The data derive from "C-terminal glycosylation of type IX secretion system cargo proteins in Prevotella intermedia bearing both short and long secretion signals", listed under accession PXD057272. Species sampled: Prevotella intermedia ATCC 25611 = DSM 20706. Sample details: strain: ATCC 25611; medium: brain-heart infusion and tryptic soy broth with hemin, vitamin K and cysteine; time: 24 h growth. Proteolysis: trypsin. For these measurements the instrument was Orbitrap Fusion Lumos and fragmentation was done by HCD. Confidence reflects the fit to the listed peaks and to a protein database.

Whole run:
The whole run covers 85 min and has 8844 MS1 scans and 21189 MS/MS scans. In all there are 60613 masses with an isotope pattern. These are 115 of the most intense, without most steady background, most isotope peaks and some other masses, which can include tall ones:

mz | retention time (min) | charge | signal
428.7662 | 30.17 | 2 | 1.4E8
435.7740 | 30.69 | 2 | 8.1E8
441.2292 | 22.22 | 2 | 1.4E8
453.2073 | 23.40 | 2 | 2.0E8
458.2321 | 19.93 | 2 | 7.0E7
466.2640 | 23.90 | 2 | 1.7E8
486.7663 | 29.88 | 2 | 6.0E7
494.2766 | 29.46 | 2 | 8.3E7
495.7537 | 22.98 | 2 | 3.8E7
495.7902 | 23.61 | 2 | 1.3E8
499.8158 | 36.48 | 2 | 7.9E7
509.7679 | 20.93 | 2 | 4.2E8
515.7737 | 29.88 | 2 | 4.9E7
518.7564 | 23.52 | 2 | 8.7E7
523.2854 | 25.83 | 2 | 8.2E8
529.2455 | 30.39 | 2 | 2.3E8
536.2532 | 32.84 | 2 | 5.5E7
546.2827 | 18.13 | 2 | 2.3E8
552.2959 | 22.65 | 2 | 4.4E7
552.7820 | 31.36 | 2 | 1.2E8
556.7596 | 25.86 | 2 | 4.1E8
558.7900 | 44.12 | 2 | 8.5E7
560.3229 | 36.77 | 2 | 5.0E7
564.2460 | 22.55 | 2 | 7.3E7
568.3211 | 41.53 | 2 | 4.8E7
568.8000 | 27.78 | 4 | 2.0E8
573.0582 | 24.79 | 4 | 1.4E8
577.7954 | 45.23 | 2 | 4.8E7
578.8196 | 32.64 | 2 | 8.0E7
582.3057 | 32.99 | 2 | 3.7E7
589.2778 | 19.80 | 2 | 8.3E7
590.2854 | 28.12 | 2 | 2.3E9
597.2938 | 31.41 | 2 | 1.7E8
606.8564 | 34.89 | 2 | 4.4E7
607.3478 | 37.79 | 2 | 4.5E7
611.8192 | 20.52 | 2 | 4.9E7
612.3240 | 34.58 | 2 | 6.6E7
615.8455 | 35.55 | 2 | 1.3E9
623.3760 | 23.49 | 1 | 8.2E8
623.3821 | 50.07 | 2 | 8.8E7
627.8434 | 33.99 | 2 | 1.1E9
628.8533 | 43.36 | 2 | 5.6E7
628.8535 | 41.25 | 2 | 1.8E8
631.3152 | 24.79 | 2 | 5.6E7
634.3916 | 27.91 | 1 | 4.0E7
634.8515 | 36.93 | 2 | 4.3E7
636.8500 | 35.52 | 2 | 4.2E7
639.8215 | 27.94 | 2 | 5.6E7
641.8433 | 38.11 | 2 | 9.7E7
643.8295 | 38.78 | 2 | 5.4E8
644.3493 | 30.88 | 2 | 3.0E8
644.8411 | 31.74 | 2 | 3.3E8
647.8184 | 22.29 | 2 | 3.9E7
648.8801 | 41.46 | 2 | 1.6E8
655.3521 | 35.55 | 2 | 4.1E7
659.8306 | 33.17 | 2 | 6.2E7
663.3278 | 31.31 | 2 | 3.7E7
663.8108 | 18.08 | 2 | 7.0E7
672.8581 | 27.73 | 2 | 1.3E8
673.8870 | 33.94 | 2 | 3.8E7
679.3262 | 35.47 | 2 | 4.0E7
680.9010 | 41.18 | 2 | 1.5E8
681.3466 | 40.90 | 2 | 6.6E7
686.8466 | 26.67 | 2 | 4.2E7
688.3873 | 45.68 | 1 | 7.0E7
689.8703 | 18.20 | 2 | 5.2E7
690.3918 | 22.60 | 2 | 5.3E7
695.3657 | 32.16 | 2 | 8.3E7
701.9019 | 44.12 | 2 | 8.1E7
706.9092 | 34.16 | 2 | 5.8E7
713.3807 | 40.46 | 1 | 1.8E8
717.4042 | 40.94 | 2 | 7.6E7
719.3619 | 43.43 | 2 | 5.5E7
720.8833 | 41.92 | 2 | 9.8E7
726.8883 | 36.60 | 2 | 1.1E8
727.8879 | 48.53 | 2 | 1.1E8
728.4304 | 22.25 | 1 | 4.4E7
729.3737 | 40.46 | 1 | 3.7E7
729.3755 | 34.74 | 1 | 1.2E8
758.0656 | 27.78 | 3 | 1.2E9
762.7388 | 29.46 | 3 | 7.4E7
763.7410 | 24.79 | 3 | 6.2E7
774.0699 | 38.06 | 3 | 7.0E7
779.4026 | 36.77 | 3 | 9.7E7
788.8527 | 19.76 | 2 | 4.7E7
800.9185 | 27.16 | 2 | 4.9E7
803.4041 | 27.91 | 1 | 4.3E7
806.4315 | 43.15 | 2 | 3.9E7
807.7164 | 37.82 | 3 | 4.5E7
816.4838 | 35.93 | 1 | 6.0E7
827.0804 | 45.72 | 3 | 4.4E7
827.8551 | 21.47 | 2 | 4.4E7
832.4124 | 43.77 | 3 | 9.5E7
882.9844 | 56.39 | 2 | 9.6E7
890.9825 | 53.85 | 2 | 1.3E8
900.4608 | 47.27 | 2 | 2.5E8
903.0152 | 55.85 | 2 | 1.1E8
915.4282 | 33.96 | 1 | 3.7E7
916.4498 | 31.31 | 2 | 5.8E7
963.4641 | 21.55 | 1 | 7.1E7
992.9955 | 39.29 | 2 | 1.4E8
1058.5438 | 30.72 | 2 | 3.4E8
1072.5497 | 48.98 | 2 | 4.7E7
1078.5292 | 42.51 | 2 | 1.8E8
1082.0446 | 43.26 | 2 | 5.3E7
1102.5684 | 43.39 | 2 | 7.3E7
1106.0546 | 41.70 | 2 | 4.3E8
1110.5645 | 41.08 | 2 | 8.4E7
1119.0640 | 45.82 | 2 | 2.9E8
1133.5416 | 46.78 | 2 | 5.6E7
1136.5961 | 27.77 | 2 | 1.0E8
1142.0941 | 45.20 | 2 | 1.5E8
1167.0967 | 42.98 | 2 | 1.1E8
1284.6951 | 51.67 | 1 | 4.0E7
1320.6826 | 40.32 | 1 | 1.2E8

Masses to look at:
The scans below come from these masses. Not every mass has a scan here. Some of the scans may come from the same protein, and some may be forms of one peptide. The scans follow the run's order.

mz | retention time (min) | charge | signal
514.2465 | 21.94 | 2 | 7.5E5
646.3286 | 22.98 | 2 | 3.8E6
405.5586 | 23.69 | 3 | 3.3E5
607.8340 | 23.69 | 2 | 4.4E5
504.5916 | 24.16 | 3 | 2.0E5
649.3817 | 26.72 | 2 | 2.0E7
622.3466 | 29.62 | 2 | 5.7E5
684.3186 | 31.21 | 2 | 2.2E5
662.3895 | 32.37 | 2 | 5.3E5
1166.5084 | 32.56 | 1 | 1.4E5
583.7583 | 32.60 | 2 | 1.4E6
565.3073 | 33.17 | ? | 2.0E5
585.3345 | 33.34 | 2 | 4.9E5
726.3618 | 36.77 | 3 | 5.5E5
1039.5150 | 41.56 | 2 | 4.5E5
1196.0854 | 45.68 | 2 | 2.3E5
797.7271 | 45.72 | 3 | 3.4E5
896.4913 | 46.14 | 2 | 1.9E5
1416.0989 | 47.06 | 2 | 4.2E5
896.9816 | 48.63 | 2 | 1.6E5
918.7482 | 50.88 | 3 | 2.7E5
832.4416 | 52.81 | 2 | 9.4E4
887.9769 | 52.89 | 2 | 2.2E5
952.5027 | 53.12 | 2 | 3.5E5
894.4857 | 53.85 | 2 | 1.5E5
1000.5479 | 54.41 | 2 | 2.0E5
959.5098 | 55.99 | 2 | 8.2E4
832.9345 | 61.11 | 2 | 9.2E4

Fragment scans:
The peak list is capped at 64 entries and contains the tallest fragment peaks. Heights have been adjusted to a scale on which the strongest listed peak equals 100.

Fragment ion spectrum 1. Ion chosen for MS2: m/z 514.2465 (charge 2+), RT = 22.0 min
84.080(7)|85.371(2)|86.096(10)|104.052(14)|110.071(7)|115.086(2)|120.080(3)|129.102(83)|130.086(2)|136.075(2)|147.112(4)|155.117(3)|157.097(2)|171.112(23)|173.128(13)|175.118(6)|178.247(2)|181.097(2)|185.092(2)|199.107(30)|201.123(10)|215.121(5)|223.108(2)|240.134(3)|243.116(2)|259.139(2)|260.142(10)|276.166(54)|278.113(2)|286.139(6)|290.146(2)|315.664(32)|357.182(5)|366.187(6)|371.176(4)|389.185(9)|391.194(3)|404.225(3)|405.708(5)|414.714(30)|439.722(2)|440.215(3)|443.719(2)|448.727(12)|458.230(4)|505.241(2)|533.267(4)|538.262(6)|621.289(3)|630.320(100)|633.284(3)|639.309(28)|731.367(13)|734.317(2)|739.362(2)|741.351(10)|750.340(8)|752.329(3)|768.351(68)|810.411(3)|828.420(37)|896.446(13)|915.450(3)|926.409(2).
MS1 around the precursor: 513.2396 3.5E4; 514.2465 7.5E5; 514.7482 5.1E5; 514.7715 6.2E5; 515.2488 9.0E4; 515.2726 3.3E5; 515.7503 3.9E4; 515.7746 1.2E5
Ion assignments:
y6 768.351
y2 276.166
y5 639.309
imm. M 104.052
y7 896.446
y7^2 448.727
b2 260.142
b3 389.185
y6-18 750.340
imm. K-17 84.080
y4 538.262
y1 175.118
b3-18 371.176
y3 391.194
imm. F 120.080
y7-17^2 440.215
b6 752.329
b2-17 243.116
prec-18^2 505.241
y2-17 259.139
y7-18^2 439.722
b6-18 734.317
Assignment: MKETFDTR
Assignment confidence: almost certain, 99%

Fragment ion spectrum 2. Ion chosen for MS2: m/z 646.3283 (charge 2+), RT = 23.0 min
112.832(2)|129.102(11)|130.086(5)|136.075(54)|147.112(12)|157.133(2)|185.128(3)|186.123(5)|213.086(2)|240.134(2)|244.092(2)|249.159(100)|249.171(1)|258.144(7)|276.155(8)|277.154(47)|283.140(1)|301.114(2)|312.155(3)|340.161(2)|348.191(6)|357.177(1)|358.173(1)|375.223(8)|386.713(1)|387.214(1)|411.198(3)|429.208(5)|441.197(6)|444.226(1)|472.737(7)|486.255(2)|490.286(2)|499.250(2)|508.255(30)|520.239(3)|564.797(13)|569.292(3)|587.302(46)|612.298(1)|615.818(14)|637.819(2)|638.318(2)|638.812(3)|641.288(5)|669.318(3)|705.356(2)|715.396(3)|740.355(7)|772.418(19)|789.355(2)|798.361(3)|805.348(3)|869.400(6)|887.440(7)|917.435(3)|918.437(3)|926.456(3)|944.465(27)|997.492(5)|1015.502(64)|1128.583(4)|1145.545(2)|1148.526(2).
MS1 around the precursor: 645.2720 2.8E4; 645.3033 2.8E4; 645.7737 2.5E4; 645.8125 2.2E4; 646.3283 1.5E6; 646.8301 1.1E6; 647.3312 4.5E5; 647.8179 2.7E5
Ion assignments:
a2 249.159
y10 1015.502
imm. Y 136.075
b2 277.154
y5 587.302
y10^2 508.255
y9 944.465
y7 772.418
y11^2 564.797
y1 147.112
y1-18 129.102
y3 375.223
y2 276.155
y8 887.440
y9^2 472.737
y2-18 258.144
internal PDVE 441.197
b3 348.191
y1-17 130.086
y10-18 997.492
internal GK 186.123
y11 1128.583
b9 M+1 918.437
b9 917.435
b5 520.239
y9-18 926.456
internal LA 185.128
y5-18 569.292
y6 715.396
internal PDV 312.155
b11 1145.545
prec-17^2 M+1 638.318
internal LA-28 157.133
internal PD 213.086
b7 705.356
internal AGDG 301.114
prec-17^2 637.819
y10-18^2 499.250
internal AGD 244.092
y8^2 444.226
internal LAGD 357.177
y7^2 M+1 387.214
y7^2 386.713
internal GDGK 358.173
Assignment: YLAGDGKPDVEK
Assignment confidence: almost certain, 99%

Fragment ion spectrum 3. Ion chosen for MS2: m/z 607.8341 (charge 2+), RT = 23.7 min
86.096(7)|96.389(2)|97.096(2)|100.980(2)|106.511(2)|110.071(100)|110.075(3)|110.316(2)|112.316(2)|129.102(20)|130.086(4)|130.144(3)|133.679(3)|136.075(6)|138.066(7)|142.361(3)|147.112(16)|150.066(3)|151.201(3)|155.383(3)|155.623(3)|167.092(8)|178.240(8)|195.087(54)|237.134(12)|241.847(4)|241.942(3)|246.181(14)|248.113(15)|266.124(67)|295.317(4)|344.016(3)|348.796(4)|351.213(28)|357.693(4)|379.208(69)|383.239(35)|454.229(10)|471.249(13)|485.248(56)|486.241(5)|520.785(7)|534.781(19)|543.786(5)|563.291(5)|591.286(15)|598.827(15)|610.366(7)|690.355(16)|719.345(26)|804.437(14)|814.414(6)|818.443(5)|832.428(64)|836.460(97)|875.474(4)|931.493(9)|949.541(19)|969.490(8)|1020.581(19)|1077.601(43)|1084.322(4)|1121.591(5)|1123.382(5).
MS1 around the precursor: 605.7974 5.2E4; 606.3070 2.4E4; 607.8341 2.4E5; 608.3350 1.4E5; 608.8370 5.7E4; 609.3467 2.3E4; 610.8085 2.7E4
Ion assignments:
imm. H 110.071
y7 836.460
b4 379.208
b3 266.124
b8 832.428
b9^2 485.248
b2 195.087
y10 1077.601
y3 383.239
a4 351.213
b7 719.345
y1-18 129.102
b10^2 534.781
y9 1020.581
y8 949.541
internal PENIHV 690.355
y1 147.112
internal PENIH 591.286
b3-18 248.113
prec-18^2 598.827
y2 246.181
a8 804.437
internal HV 237.134
internal IPEN 454.229
b9 969.490
a2 167.092
imm. L/I 86.096
y5 610.366
b8-18 814.414
y7-18 818.443
y1-17 130.086
Assignment: HGAIPENIHVK
Assignment confidence: almost certain, 99%

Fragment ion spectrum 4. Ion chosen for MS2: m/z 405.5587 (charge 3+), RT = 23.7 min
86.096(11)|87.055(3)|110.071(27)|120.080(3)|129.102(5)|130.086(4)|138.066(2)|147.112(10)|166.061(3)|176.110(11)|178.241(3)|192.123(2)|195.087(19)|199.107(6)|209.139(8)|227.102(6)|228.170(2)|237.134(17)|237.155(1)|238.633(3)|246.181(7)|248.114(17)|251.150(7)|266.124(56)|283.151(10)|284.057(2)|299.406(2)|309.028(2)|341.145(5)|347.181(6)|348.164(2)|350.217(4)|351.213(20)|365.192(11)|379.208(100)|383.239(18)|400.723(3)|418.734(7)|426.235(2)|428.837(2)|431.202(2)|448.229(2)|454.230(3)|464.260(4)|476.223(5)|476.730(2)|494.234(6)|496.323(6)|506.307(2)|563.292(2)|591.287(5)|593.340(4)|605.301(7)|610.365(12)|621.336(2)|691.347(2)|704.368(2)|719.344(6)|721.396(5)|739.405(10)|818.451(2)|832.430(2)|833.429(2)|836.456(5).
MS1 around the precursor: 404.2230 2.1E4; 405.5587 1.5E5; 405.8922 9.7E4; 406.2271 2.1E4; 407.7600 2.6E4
Same neutral mass as scan 3, at another charge and at about the same time. Shared peaks include that scan's b4, b7, b8, y1, y2, y3, y5 and y7.
Ion assignments:
b4 379.208
b3 266.124
imm. H 110.071
a4 351.213
b2 195.087
y3 383.239
b3-18 248.114
internal HV 237.134
y5 610.365
internal NIH 365.192
imm. L/I 86.096
y1 147.112
y6 739.405
internal HV-28 209.139
y7^2 418.734
y2 246.181
internal IH 251.150
b6 605.301
b7 719.344
internal ENIH 494.234
internal PE-28 199.107
y4 496.323
internal PE 227.102
y1-18 129.102
internal PENIH 591.287
internal PEN 341.145
y6-18 721.396
y7 836.456
y1-17 130.086
internal NIHV 464.260
internal IHV 350.217
y5-17 593.340
imm. N 87.055
b5^2 238.633
internal IPEN 454.230
b8 M+1 833.429
b8 832.430
y7-18 818.451
a7 691.347
y2-18 228.170
b9-17^2 476.730
y3^2 192.123
Assignment: HGAIPENIHVK
Assignment confidence: almost certain, 99%

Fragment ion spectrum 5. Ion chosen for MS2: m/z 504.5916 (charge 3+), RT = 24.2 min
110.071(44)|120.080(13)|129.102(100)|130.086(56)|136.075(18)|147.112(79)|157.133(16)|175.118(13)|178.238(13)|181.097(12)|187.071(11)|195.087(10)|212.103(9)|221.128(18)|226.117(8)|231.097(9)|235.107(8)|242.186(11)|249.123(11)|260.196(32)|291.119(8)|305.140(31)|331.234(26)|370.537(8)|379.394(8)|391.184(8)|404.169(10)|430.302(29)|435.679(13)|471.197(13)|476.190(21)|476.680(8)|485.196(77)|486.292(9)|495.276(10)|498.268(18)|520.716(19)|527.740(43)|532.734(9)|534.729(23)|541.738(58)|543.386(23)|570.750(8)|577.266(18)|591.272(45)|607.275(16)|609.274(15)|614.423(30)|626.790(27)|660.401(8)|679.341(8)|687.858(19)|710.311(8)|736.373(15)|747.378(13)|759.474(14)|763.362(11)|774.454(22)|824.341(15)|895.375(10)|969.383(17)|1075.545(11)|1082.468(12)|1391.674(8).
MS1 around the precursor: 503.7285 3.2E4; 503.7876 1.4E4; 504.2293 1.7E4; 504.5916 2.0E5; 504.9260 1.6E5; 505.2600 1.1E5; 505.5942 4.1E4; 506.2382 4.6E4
Ion assignments:
y1-18 129.102
y1 147.112
b9^2 485.196
b10^2 541.738
y1-17 130.086
b11^2 591.272
imm. H 110.071
y2 260.196
b6^2 305.140
y6 614.423
y4 430.302
b12^2 626.790
y3 331.234
y5 543.386
y7 774.454
b9-18^2 476.190
y13^2 687.858
b9 969.383
b6 609.274
b10 1082.468
y2-18 242.186
y10 1075.545
b2 195.087
b10-18^2 532.734
y13-17^2 679.341
b3-18 291.119
b9-17^2 476.680
Assignment: HGNKGDEC[Carbamidomethyl]AIVAIK
Assignment confidence: almost certain, 99%

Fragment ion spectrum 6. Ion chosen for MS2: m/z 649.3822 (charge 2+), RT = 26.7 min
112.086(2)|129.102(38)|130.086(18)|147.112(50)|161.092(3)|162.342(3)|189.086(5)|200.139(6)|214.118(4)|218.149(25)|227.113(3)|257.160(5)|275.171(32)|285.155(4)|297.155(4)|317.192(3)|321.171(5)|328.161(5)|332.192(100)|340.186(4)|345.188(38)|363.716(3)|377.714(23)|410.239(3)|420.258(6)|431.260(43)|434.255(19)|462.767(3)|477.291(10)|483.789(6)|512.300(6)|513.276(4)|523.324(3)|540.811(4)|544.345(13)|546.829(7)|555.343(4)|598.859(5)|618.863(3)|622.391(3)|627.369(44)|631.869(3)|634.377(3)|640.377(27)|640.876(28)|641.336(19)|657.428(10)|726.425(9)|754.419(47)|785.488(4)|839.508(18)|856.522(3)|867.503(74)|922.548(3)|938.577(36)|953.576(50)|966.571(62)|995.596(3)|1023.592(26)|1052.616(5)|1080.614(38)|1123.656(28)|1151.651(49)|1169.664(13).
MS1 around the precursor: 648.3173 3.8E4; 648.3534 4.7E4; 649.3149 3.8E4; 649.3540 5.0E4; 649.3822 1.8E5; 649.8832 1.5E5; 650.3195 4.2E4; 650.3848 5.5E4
Ion assignments:
y4 332.192
b8 867.503
b9 966.571
y10 953.576
y1 147.112
b12 1151.651
b7 754.419
y5 431.260
b3 345.188
y1-18 129.102
b11 1080.614
a9 938.577
y3 275.171
prec-18^2 M+1 640.876
a12 1123.656
prec-18^2 640.377
b10 1023.592
y2 218.149
b7^2 377.714
b8^2 434.255
b6 641.336
y1-17 130.086
a8 839.508
y6 544.345
y7 657.428
y10^2 477.291
a7 726.425
y11-17^2 546.829
y2-18 200.139
b10^2 512.300
b9^2 483.789
y3-18 257.160
y12^2 598.859
b6^2 321.171
b2 189.086
b3-17 328.161
a11 1052.616
internal VGG 214.118
internal VGGA 285.155
b11^2 540.811
internal PAQ 297.155
y11^2 555.343
y8 785.488
b5 513.276
internal PAQLL 523.324
a10 995.596
a3 317.192
internal PAQLLV 622.391
internal PAQL 410.239
y9 856.522
a2 161.092
imm. R-17 112.086
Assignment: TSRPAQLLVGGAK
Assignment confidence: almost certain, 99%

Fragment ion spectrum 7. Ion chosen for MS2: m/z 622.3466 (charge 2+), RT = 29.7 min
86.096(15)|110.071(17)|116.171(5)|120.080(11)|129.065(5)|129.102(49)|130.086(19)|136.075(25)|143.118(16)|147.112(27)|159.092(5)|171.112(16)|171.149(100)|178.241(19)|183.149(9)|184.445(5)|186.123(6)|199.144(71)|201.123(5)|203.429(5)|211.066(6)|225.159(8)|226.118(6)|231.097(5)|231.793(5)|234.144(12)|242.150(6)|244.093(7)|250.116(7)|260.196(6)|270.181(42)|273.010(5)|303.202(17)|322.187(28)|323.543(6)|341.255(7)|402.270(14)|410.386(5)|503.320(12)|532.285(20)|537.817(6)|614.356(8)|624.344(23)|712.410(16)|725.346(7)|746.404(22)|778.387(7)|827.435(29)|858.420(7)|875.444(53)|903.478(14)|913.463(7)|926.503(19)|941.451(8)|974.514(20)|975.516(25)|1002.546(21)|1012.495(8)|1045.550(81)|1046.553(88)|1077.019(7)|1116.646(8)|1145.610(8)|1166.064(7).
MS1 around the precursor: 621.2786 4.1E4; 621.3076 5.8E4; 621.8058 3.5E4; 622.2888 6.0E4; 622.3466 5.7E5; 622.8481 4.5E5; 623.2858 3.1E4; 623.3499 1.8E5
Ion assignments:
a2 171.149
y10 M+1 1046.553
y10 1045.550
b2 199.144
y8 875.444
y1-18 129.102
b3 270.181
y1 147.112
y9 M+1 975.516
y7 746.404
y9 974.514
y1-17 130.086
y3 303.202
internal VA-28 143.118
internal VA 171.112
y4 402.270
y5 503.320
y6-18 614.356
y8-17 858.420
internal EN 244.093
internal TV 201.123
internal ET 231.097
Assignment: VVAVENETVGVK
Assignment confidence: almost certain, 99%

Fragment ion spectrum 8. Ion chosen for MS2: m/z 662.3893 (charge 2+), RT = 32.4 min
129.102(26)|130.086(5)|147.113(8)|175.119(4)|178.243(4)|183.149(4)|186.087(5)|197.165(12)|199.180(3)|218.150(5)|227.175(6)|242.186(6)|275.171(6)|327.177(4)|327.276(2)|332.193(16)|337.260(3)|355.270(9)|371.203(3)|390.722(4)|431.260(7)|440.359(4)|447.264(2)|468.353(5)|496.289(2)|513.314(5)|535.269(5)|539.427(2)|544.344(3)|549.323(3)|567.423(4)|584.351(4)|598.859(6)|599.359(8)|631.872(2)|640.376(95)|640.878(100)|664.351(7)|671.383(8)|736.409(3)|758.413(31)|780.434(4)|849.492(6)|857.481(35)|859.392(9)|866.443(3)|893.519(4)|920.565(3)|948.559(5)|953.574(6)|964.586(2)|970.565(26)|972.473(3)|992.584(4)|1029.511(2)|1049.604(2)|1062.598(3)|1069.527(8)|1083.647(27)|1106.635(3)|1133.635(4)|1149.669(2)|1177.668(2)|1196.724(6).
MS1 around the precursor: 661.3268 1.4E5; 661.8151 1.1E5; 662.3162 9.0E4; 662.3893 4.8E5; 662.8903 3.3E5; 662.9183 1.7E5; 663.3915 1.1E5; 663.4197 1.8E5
Against scan 6, the neutral mass is about 26.01 Da heavier. Recurring here: scan 6's y1, y2, y3, y4, y5, y6, y10 and y12^2. Moved by the same mass, divided by the ion's charge: that scan's b3 to 371.203, b7 to 780.434, b7^2 to 390.722, b8 to 893.519, b8^2 to 447.264.
Ion assignments:
y1-18 129.102
y4 332.193
y1 147.113
y12^2 M+1 599.359
y5 431.260
y10 953.574
y12^2 598.859
y3 275.171
y1-17 130.086
y2 218.150
b8 893.519
b7 780.434
b7^2 390.722
b9 992.584
y6 544.344
b11 1106.635
b3 371.203
b12 1177.668
a12 1149.669
a9 964.586
b8^2 447.264
b10 1049.604
Assignment: [Delta:H(2)C(2)]-TSRPAQLLVGGAK
Assignment confidence: more likely than not, 80%
Could also be: other (less likely, 20%)

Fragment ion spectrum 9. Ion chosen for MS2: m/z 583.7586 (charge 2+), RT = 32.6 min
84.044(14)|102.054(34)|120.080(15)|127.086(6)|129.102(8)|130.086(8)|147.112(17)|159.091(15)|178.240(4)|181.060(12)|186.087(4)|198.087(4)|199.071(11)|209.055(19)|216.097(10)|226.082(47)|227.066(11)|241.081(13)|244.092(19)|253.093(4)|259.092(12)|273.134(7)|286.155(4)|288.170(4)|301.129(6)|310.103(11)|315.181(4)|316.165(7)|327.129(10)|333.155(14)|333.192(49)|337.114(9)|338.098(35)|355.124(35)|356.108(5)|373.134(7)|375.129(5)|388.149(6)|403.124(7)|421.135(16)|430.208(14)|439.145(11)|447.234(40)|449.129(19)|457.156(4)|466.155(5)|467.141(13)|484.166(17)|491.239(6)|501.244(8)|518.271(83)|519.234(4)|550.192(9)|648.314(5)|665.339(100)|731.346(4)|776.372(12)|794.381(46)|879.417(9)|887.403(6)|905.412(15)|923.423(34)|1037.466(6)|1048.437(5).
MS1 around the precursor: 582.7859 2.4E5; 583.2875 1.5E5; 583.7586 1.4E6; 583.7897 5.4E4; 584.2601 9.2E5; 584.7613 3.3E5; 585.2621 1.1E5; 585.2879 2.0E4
Ion assignments:
y5 665.339
y4 518.271
y2 333.192
b2-18 226.082
y6 794.381
y3 447.234
b3-18 355.124
y7 923.423
a1 102.054
b2 244.092
b4-18 484.166
y1 147.112
imm. F 120.080
y7-18 905.412
imm. W 159.091
imm. E-18 84.044
internal FAN 333.155
y3-17 430.208
internal EE-18 241.081
y6-18 776.372
internal EE 259.092
b2-17 227.066
a2 216.097
y1-18 129.102
y1-17 130.086
y4-17 501.244
internal NW-28 273.134
b3 373.134
y2-17 316.165
y8 1037.466
internal NW 301.129
b3-17 356.108
y5-17 648.314
internal AN 186.087
y2-18 315.181
y8^2 519.234
Assignment: ENEEFANWK
Assignment confidence: almost certain, 99%

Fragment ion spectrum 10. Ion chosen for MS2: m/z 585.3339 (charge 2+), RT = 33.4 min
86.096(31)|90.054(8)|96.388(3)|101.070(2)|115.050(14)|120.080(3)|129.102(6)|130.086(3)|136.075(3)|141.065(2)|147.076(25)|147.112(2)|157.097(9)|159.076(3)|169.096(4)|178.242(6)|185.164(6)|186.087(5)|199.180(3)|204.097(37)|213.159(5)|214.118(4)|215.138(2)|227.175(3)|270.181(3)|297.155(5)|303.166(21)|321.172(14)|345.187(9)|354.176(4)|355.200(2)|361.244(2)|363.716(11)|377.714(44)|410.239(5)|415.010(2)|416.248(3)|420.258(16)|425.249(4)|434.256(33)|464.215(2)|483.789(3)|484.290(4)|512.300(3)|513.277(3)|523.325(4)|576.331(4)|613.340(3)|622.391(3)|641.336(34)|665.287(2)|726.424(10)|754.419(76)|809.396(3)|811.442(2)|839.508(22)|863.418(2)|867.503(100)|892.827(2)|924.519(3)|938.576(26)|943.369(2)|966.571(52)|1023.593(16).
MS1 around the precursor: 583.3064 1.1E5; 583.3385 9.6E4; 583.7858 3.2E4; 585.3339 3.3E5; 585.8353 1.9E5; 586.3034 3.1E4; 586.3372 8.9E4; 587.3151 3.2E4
Compared with scan 6, the neutral mass is about 128.10 Da lighter. The peaks in common include that scan's b7, b7^2, b8, b8^2, b9, b9^2, b10 and b10^2. Moved by the same mass: scan 6's y2 to 90.054 (y1 here), y3 to 147.076 (y2 here), y4 to 204.097 (y3 here), y5 to 303.166 (y4 here), y6 to 416.248 (y5 here).
Ion assignments:
b8 867.503
b7 754.419
b9 966.571
b7^2 377.714
y3 204.097
b6 641.336
b8^2 434.256
imm. L/I 86.096
a9 938.576
y2 147.076
a8 839.508
y4 303.166
b10 1023.593
internal GG 115.050
b6^2 321.172
a7 726.424
internal VG 157.097
b3 345.187
y1 90.054
internal VG-28 129.102
internal LV-28 185.164
internal LV 213.159
internal PAQ 297.155
internal PAQL 410.239
y3-18 186.087
internal VGG 214.118
internal PA 169.096
b8-18^2 425.249
b9^2 M+1 484.290
internal PAQLL 523.325
prec-18^2 576.331
b5 513.277
b9^2 483.789
internal LVG 270.181
internal LL-28 199.180
b10^2 512.300
a6 613.340
internal LL 227.175
y5 416.248
internal PAQLLV 622.391
imm. Q 101.070
Assignment: TSRPAQLLVGGA
Assignment confidence: almost certain, 99%

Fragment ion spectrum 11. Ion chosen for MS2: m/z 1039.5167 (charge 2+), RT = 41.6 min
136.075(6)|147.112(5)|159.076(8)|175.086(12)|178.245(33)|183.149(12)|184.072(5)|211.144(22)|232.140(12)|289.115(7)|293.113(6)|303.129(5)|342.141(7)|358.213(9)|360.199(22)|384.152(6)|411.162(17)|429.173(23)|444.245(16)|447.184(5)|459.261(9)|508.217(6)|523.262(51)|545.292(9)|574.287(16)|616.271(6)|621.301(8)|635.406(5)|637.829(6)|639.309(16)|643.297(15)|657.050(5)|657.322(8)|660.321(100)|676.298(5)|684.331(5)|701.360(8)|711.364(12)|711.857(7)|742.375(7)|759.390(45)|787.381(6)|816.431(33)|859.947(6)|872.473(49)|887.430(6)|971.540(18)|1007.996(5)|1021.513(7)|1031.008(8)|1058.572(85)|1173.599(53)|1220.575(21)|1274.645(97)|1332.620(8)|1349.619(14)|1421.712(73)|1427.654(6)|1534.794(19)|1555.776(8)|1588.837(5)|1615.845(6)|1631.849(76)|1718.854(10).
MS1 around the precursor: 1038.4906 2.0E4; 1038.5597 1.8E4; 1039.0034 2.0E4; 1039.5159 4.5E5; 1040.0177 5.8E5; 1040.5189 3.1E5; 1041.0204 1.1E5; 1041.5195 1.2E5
Ion assignments:
y5 660.321
y11 1274.645
y9 1058.572
y14 1631.849
y12 1421.712
y10 1173.599
y4 523.262
y7 872.473
y6 759.390
y14^2 816.431
b6-18 429.173
internal PL 211.144
y3 360.199
y13 1534.794
y8 971.540
internal PLFTD 574.287
b8-18 639.309
y5-17 643.297
y2 232.140
internal PL-28 183.149
y12^2 711.364
b17 1718.854
internal PLF 358.213
internal PLFT 459.261
prec-17^2 1031.008
b2 159.076
b8 657.322
b16 1555.776
internal GSGS 289.115
b5-18 342.141
imm. Y 136.075
y11^2 637.829
b10-18 887.430
y15^2 859.947
b6 447.184
b4 303.129
Assignment: GTGSGSPLFTDSVLVHYQGR
Assignment confidence: almost certain, 99%

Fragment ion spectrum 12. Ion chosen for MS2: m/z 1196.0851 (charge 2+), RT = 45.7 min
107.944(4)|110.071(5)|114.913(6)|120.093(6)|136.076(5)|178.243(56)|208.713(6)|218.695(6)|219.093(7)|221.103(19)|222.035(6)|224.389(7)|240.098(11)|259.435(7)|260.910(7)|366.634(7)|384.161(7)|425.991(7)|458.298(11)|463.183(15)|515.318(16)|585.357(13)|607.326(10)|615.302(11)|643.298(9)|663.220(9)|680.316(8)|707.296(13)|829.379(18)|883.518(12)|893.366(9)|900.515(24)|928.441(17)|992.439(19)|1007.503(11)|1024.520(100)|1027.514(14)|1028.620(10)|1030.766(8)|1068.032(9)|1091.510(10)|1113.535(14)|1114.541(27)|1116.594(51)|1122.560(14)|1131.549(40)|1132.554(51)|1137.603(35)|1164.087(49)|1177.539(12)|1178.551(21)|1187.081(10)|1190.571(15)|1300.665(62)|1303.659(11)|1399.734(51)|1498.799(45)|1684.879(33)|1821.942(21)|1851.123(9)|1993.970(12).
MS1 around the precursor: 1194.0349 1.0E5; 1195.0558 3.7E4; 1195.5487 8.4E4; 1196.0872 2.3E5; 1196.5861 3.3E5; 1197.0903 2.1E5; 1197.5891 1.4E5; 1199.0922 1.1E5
Ion assignments:
y9 1024.520
y11 1300.665
y12 1399.734
prec-64^2 1164.087
y13 1498.799
y10 1137.603
y14 1684.879
y15 1821.942
b2-64 221.103
b8 992.439
b8-64 928.441
b10-64 1190.571
y19^2 1122.560
b9-64 1027.514
b6 707.296
y17 1993.970
b11-64 1303.659
prec-18^2 1187.081
b9 1091.510
b7 893.366
b6-64 643.298
imm. Y 136.076
imm. H 110.071
Assignment: M[Oxidation]HIGDHWVVYIPYQLGYGAR
Assignment confidence: highly likely, 90%

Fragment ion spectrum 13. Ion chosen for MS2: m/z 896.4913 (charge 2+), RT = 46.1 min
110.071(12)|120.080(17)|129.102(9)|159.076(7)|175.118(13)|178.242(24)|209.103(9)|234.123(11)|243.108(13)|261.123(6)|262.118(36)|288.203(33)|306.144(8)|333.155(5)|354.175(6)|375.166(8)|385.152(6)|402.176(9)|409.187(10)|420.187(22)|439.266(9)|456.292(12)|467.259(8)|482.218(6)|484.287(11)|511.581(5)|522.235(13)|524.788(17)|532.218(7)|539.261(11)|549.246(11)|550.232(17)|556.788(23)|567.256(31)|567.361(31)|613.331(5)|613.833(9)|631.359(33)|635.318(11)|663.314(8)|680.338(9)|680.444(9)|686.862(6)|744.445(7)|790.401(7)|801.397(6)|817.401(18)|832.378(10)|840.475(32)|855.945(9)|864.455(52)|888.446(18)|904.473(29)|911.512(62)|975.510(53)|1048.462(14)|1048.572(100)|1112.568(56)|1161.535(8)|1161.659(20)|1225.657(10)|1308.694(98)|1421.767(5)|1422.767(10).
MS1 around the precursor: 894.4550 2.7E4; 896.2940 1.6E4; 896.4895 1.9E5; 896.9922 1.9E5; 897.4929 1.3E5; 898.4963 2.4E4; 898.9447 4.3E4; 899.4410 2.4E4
Ion assignments:
y11 1308.694
b11-17 1112.568
y2 288.203
b11-17^2 556.788
imm. F 120.080
internal NGA 243.108
y1 175.118
a5 456.292
b5 484.287
b12-17 1225.657
b5-17 467.259
b13-17^2 686.862
b4-17 354.175
b12-17^2 613.331
y12 1421.767
Assignment: KNGAIPAYSNLIFDLR
Assignment confidence: highly likely, 90%
Probable second peptide in the scan: SAFNFIHAC[Carbamidomethyl]IPVM[Oxidation]LR/2 at m/z 896.45, with b2 159.076, b3 306.144, b4 420.187, b5 567.256, y5 631.359, b6 680.338, y6 744.445, b7 817.401, y7 904.473, y8 975.510, b9 1048.462

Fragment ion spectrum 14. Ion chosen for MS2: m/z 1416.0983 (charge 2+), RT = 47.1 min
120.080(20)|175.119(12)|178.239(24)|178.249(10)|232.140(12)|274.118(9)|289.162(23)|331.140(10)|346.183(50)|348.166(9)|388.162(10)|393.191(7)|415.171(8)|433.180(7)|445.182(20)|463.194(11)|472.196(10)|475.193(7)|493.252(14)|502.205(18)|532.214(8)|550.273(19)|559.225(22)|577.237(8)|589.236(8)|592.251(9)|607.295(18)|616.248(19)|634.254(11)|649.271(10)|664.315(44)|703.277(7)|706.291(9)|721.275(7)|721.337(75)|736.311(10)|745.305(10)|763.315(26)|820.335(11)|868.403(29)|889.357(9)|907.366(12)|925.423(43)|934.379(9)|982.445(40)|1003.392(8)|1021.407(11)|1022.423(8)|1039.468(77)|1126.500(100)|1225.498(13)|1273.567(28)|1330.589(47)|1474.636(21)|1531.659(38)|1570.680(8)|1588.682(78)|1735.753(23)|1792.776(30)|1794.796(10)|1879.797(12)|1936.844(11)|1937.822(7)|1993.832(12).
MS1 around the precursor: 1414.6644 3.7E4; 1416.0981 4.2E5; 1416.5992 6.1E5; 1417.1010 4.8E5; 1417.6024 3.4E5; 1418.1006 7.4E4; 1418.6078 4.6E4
Ion assignments:
y13 1588.682
imm. F 120.080
y1 175.119
y2 232.140
b3 331.140
b4 388.162
b2 274.118
y13-18 1570.680
b7 721.275
Assignment: LC[Carbamidomethyl]GGDMSFTSAIC[Carbamidomethyl]YDFEVWSAAQGR via the M+3 peak
Assignment confidence: about even, 40%
Could also be: other (about even, 60%)

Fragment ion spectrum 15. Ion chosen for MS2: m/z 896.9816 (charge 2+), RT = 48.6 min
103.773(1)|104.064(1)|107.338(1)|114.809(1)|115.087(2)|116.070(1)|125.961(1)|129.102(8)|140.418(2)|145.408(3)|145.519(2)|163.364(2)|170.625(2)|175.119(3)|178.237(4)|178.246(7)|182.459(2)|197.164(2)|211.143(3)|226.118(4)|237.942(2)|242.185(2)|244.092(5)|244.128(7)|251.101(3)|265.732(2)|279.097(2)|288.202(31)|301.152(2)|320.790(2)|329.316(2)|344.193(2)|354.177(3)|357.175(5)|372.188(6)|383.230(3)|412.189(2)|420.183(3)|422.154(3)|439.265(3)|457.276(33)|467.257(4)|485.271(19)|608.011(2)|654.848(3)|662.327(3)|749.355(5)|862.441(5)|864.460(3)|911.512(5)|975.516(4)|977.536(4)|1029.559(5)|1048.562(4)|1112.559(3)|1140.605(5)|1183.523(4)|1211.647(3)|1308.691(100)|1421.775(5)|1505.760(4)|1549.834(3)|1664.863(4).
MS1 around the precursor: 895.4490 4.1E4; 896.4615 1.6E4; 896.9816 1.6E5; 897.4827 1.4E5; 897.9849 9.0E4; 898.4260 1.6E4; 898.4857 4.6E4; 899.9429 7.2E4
Relative to scan 13, this peptide measures about 0.98 Da heavier. Recurring here: scan 13's y1, y2, y11 and y12. Moved by the same mass: that scan's b5 to 485.271.
Ion assignments:
y11 1308.691
a5 457.276
y2 288.202
b5 485.271
b2 244.128
b4 372.188
internal N[Deamidated]GA 244.092
y12 1421.775
y9 1140.605
internal N[Deamidated]GAI 357.175
b5-18 467.257
b14 1505.760
y8 977.536
y15 1664.863
b2-18 226.118
y14 1549.834
y1 175.119
y10 1211.647
internal IP 211.143
internal YS 251.101
b4-18 354.177
y11^2 654.848
a4 344.193
b3 301.152
Assignment: KN[Deamidated]GAIPAYSNLIFDLR
Assignment confidence: almost certain, 99%

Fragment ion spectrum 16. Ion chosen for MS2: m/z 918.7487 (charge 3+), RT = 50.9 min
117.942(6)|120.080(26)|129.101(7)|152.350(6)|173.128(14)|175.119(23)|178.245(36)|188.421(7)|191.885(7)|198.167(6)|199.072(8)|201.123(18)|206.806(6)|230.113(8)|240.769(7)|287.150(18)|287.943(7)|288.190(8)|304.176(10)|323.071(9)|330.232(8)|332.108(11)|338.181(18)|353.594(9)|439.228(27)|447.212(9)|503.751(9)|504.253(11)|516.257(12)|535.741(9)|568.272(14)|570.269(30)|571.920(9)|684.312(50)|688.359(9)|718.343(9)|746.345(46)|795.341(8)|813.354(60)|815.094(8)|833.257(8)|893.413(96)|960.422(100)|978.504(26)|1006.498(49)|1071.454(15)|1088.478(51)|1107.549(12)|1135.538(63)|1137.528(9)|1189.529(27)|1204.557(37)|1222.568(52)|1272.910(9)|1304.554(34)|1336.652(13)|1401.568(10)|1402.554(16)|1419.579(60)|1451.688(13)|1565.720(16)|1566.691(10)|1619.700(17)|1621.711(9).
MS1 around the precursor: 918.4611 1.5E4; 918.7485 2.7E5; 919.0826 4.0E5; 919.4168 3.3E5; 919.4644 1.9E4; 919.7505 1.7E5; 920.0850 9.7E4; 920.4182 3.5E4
Ion assignments:
y7 960.422
b7 893.413
b9 1135.538
y6 813.354
y11 1419.579
b10 1222.568
y8 1088.478
y5 684.312
b8 1006.498
b6 746.345
b10-18 1204.557
y10 1304.554
y4 570.269
y3 439.228
y9 1189.529
imm. F 120.080
a8 978.504
y1 175.119
internal SL 201.123
b2-17 287.150
y2 338.181
y13 1619.700
b13 1565.720
y11-17 1402.554
y8-17 1071.454
b9^2 568.272
internal SL-28 173.128
b4 516.257
a9 1107.549
internal DDT 332.108
y11-18 1401.568
b2 304.176
b7^2 447.212
b8^2 503.751
y8-18^2 535.741
y6-18 795.341
internal TQ 230.113
Assignment: FRPDTEFLESLDDTQFENMTYR
Assignment confidence: almost certain, 99%

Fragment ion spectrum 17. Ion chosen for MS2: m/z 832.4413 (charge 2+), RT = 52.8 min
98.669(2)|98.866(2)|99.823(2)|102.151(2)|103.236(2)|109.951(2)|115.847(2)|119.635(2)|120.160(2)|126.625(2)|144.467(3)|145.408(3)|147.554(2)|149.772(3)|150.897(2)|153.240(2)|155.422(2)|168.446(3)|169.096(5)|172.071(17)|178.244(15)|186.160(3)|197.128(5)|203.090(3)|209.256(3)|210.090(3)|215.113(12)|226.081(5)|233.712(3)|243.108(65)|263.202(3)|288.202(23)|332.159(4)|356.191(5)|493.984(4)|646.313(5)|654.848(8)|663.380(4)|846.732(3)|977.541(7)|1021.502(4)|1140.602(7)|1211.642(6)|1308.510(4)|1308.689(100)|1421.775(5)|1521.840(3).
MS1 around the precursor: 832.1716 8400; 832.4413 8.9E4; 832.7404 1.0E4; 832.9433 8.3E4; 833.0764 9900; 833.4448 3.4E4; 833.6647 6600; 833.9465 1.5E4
Relative to scan 13, the neutral mass is about 128.10 Da lighter. Shared peaks include scan 13's y2, y11 and y12. Shifted by that mass: that scan's b5 to 356.191 (b4 here).
Ion assignments:
y11 1308.689
b3 243.108
y2 288.202
b2 172.071
a3 215.113
y11^2 654.848
y9 1140.602
y8 977.541
y10 1211.642
y12 1421.775
internal PA 169.096
internal PAYSNL 646.313
b4 356.191
b3-17 226.081
y5 663.380
internal PAY 332.159
Assignment: NGAIPAYSNLIFDLR
Assignment confidence: almost certain, 99%

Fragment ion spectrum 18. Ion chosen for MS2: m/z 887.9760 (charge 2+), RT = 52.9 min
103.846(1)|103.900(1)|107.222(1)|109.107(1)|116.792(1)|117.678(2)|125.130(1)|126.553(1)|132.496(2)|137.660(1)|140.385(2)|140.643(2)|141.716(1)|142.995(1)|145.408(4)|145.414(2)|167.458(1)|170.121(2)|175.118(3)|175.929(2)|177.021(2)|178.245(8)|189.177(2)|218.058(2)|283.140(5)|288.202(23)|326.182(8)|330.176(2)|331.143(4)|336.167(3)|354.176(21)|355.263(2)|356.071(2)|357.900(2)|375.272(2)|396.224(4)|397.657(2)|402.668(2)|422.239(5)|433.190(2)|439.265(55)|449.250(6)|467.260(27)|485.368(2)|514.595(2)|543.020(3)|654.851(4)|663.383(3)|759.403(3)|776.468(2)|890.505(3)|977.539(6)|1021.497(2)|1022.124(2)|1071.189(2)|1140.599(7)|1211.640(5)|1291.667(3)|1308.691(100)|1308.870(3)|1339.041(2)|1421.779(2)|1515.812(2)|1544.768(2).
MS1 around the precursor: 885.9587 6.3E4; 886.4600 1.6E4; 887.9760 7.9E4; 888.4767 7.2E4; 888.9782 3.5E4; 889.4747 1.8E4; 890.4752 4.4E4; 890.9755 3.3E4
Ion assignments: none made
Assignment: no confident match

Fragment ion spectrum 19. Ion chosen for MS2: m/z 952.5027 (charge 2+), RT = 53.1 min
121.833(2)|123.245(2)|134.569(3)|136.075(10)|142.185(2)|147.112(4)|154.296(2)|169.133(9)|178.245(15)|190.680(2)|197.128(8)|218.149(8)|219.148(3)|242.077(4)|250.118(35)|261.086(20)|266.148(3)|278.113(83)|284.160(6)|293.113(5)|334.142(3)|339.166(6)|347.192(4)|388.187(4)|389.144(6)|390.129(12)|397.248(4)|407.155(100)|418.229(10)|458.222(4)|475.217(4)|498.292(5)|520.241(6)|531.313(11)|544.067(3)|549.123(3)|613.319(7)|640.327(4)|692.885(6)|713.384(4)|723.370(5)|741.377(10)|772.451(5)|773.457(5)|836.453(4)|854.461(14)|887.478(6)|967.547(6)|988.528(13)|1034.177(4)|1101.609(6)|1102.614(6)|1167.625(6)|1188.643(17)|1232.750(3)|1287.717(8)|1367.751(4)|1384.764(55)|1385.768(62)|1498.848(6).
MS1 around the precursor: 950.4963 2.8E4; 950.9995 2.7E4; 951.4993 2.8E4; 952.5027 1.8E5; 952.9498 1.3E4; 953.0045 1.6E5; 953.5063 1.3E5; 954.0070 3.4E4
Ion assignments:
b3 407.155
b2 278.113
y13 M+1 1385.768
y13 1384.764
a2 250.118
b2-17 261.086
y11 1188.643
y9 988.528
b3-17 390.129
y5 531.313
y4 418.229
imm. Y 136.075
internal PV-28 169.133
internal PV 197.128
y2 218.149
y12 1287.717
internal PVSLTD 613.319
b4 520.241
y13^2 692.885
y8 887.478
y10 M+1 1102.614
internal PVS 284.160
b3-18 389.144
y10 1101.609
y7 772.451
internal PVSLT 498.292
internal YE 293.113
y1 147.112
internal LTDQ 458.222
y3 347.192
internal PVS-18 266.148
Assignment: NYELPVSLTDQIIAEAK
Assignment confidence: almost certain, 99%

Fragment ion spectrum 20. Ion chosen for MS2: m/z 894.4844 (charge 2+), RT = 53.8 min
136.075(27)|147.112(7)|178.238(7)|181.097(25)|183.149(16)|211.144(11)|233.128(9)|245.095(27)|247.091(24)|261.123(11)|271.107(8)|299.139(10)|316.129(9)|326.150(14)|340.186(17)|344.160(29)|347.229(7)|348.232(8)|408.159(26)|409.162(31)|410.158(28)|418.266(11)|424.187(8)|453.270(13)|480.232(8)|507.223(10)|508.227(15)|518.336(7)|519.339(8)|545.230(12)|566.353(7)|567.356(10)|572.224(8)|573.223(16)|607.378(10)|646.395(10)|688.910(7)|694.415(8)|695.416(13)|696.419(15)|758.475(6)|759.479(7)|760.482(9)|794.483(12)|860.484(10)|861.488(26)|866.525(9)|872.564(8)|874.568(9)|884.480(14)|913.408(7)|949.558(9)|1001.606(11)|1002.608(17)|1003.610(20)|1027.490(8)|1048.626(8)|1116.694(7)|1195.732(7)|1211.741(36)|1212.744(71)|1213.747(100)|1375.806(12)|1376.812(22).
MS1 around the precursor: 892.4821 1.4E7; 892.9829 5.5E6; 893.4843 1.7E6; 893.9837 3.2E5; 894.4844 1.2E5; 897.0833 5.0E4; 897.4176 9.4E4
Ion assignments: none made
Assignment: no reliable match

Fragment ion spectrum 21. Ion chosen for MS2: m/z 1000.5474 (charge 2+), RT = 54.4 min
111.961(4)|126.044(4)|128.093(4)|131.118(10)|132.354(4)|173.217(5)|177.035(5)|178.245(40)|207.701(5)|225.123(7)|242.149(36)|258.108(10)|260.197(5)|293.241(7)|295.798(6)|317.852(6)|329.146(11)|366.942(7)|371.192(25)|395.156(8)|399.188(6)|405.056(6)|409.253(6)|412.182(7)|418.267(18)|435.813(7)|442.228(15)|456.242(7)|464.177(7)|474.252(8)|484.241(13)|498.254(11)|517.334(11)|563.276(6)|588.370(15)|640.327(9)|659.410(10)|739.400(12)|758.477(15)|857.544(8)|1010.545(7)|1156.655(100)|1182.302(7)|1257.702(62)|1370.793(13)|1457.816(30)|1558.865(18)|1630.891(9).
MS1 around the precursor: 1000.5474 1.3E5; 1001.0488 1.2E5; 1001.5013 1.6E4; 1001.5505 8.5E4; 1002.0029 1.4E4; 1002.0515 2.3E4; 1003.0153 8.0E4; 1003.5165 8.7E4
Ion assignments:
y12 1156.655
y13 1257.702
b2 242.149
y15 1457.816
b3 371.192
y16 1558.865
y4 418.267
y8 758.477
b4 442.228
y6 588.370
y14 1370.793
internal QEA 329.146
internal PSDVV 498.254
y5 517.334
internal QE 258.108
y7 659.410
y9 857.544
b2-17 225.123
internal PSDV 399.188
y2 260.197
Assignment: IQEATSLTPSDVVAAVSALK
Assignment confidence: almost certain, 99%

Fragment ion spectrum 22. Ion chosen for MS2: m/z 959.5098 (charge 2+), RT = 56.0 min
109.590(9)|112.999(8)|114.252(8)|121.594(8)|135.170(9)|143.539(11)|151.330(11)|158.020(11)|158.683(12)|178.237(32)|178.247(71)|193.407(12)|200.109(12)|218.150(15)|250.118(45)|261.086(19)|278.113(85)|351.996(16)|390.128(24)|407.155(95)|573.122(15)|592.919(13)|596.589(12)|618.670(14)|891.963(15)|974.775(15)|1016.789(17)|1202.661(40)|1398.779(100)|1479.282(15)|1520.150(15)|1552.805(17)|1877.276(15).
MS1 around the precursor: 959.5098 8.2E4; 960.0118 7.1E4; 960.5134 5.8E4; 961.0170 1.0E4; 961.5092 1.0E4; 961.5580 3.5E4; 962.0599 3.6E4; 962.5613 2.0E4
Ion assignments:
y13 1398.779
b3 407.155
b2 278.113
a2 250.118
b3-17 390.128
b2-17 261.086
y2 218.150
Assignment: NYELPLSLTDQIIAEAK
Assignment confidence: about even, 60%
Could also be: NYELPISLTDQIIAEAK (less likely, 25%)
Mass alone cannot separate the I and L versions.

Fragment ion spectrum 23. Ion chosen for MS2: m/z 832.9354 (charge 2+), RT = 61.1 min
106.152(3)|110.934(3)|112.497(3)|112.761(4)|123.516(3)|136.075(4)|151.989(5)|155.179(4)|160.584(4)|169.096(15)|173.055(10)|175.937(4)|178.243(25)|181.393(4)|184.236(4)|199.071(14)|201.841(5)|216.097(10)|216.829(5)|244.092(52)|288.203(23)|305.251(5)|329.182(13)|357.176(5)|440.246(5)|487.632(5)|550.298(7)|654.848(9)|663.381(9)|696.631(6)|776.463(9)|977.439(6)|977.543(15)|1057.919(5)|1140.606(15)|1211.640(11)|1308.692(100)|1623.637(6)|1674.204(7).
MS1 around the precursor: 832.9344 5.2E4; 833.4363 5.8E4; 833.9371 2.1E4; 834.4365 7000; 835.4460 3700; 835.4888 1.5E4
Relative to scan 17, the neutral mass is about 0.99 Da heavier. The peaks in common include scan 17's y2, y5, y8, y9, y10, y11 and y11^2. Shifted by that mass: scan 17's b2 to 173.055, b3 to 244.092, b4 to 357.176.
Ion assignments:
y11 1308.692
b3 244.092
y2 288.203
y9 1140.606
y8 977.543
internal PA 169.096
a4 329.182
y10 1211.640
b2 173.055
a3 216.097
y11^2 654.848
y5 663.381
y6 776.463
y4 550.298
b4 357.176
imm. Y 136.075
Assignment: N[Deamidated]GAIPAYSNLIFDLR
Assignment confidence: highly likely, 95%

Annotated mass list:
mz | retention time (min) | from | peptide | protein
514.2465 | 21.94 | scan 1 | MKETFDTR | Crp/Fnr family transcriptional regulator (A0A0H5B0K2)
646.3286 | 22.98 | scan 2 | YLAGDGKPDVEK | Flavin oxidoreductase (A0AAJ3V9Z3)
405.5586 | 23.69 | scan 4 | HGAIPENIHVK | ribH
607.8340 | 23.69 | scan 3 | HGAIPENIHVK | ribH
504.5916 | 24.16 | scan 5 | HGNKGDEC[Carbamidomethyl]AIVAIK | ribH
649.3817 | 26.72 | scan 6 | TSRPAQLLVGGAK | Peptidyl-prolyl cis-trans isomerase (A0A0S3ULE8)
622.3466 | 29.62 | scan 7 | VVAVENETVGVK | Viral histone-like protein (A0A1P8JJX2)
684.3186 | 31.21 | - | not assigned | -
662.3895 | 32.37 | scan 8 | [Delta:H(2)C(2)]-TSRPAQLLVGGAK (uncertain) | Peptidyl-prolyl cis-trans isomerase (A0A0S3ULE8), if the peptide is right
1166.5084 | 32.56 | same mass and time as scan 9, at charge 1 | ENEEFANWK | Peptidyl-prolyl cis-trans isomerase (A0A0S3ULE8)
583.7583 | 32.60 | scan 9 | ENEEFANWK | Peptidyl-prolyl cis-trans isomerase (A0A0S3ULE8)
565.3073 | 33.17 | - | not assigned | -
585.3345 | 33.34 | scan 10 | TSRPAQLLVGGA | Peptidyl-prolyl cis-trans isomerase (A0A0S3ULE8)
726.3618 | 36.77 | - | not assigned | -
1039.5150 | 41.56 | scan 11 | GTGSGSPLFTDSVLVHYQGR | Peptidyl-prolyl cis-trans isomerase (A0A0S3ULE8)
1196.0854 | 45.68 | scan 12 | M[Oxidation]HIGDHWVVYIPYQLGYGAR | Peptidyl-prolyl cis-trans isomerase (A0A0S3ULE8)
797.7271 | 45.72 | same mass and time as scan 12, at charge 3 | M[Oxidation]HIGDHWVVYIPYQLGYGAR | Peptidyl-prolyl cis-trans isomerase (A0A0S3ULE8)
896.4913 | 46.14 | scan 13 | KNGAIPAYSNLIFDLR | Peptidyl-prolyl cis-trans isomerase (A0A0S3ULE8)
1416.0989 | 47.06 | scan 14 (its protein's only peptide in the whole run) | LC[Carbamidomethyl]GGDMSFTSAIC[Carbamidomethyl]YDFEVWSAAQGR via the M+3 peak (only a guess) | a variant or close relative of Serine--tRNA ligase (A0AAJ3RR34), if the peptide is right (rests on one peptide)
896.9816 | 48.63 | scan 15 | KN[Deamidated]GAIPAYSNLIFDLR | Peptidyl-prolyl cis-trans isomerase (A0A0S3ULE8)
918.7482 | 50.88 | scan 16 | FRPDTEFLESLDDTQFENMTYR | Viral histone-like protein (A0A1P8JJX2)
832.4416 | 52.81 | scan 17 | NGAIPAYSNLIFDLR | Peptidyl-prolyl cis-trans isomerase (A0A0S3ULE8)
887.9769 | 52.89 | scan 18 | not assigned | -
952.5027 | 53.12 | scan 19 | NYELPVSLTDQIIAEAK | Peptidase S41 (A0A2D3L6Z6)
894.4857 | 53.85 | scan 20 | not assigned | -
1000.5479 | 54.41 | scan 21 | IQEATSLTPSDVVAAVSALK | Viral histone-like protein (A0A1P8JJX2)
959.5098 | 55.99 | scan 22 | NYELPLSLTDQIIAEAK (I or L uncertain) | a variant or close relative of Peptidase S41 (A0A2D3L6Z6)
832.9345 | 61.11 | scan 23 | N[Deamidated]GAIPAYSNLIFDLR | Peptidyl-prolyl cis-trans isomerase (A0A0S3ULE8)

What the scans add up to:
- Scans 3, 4 and 5: 2 peptides of 6,7-dimethyl-8-ribityllumazine synthase (ribH, A0A0T7AQ11). These scans cover residues 50-60 and 141-154 of its 158 residues.
- Scans 6, 9, 10, 11, 12, 13, 15, 17 and 23: 7 peptides of Peptidyl-prolyl cis-trans isomerase (PIOMA14_I_1814, A0A0S3ULE8). These scans cover residues 40-48, 107-126, 154-166 and 180-215 of its 230 residues. Scan 8 may belong here too.
- Scans 7, 16 and 21: 3 peptides of Viral histone-like protein (CTI16_06690, A0A1P8JJX2). These scans cover residues 22-33, 39-58 and 108-129 of its 200 residues.
- Scans 19 and 22: 2 peptides of Peptidase S41 (CTM62_05900, A0A2D3L6Z6) or of its close relatives.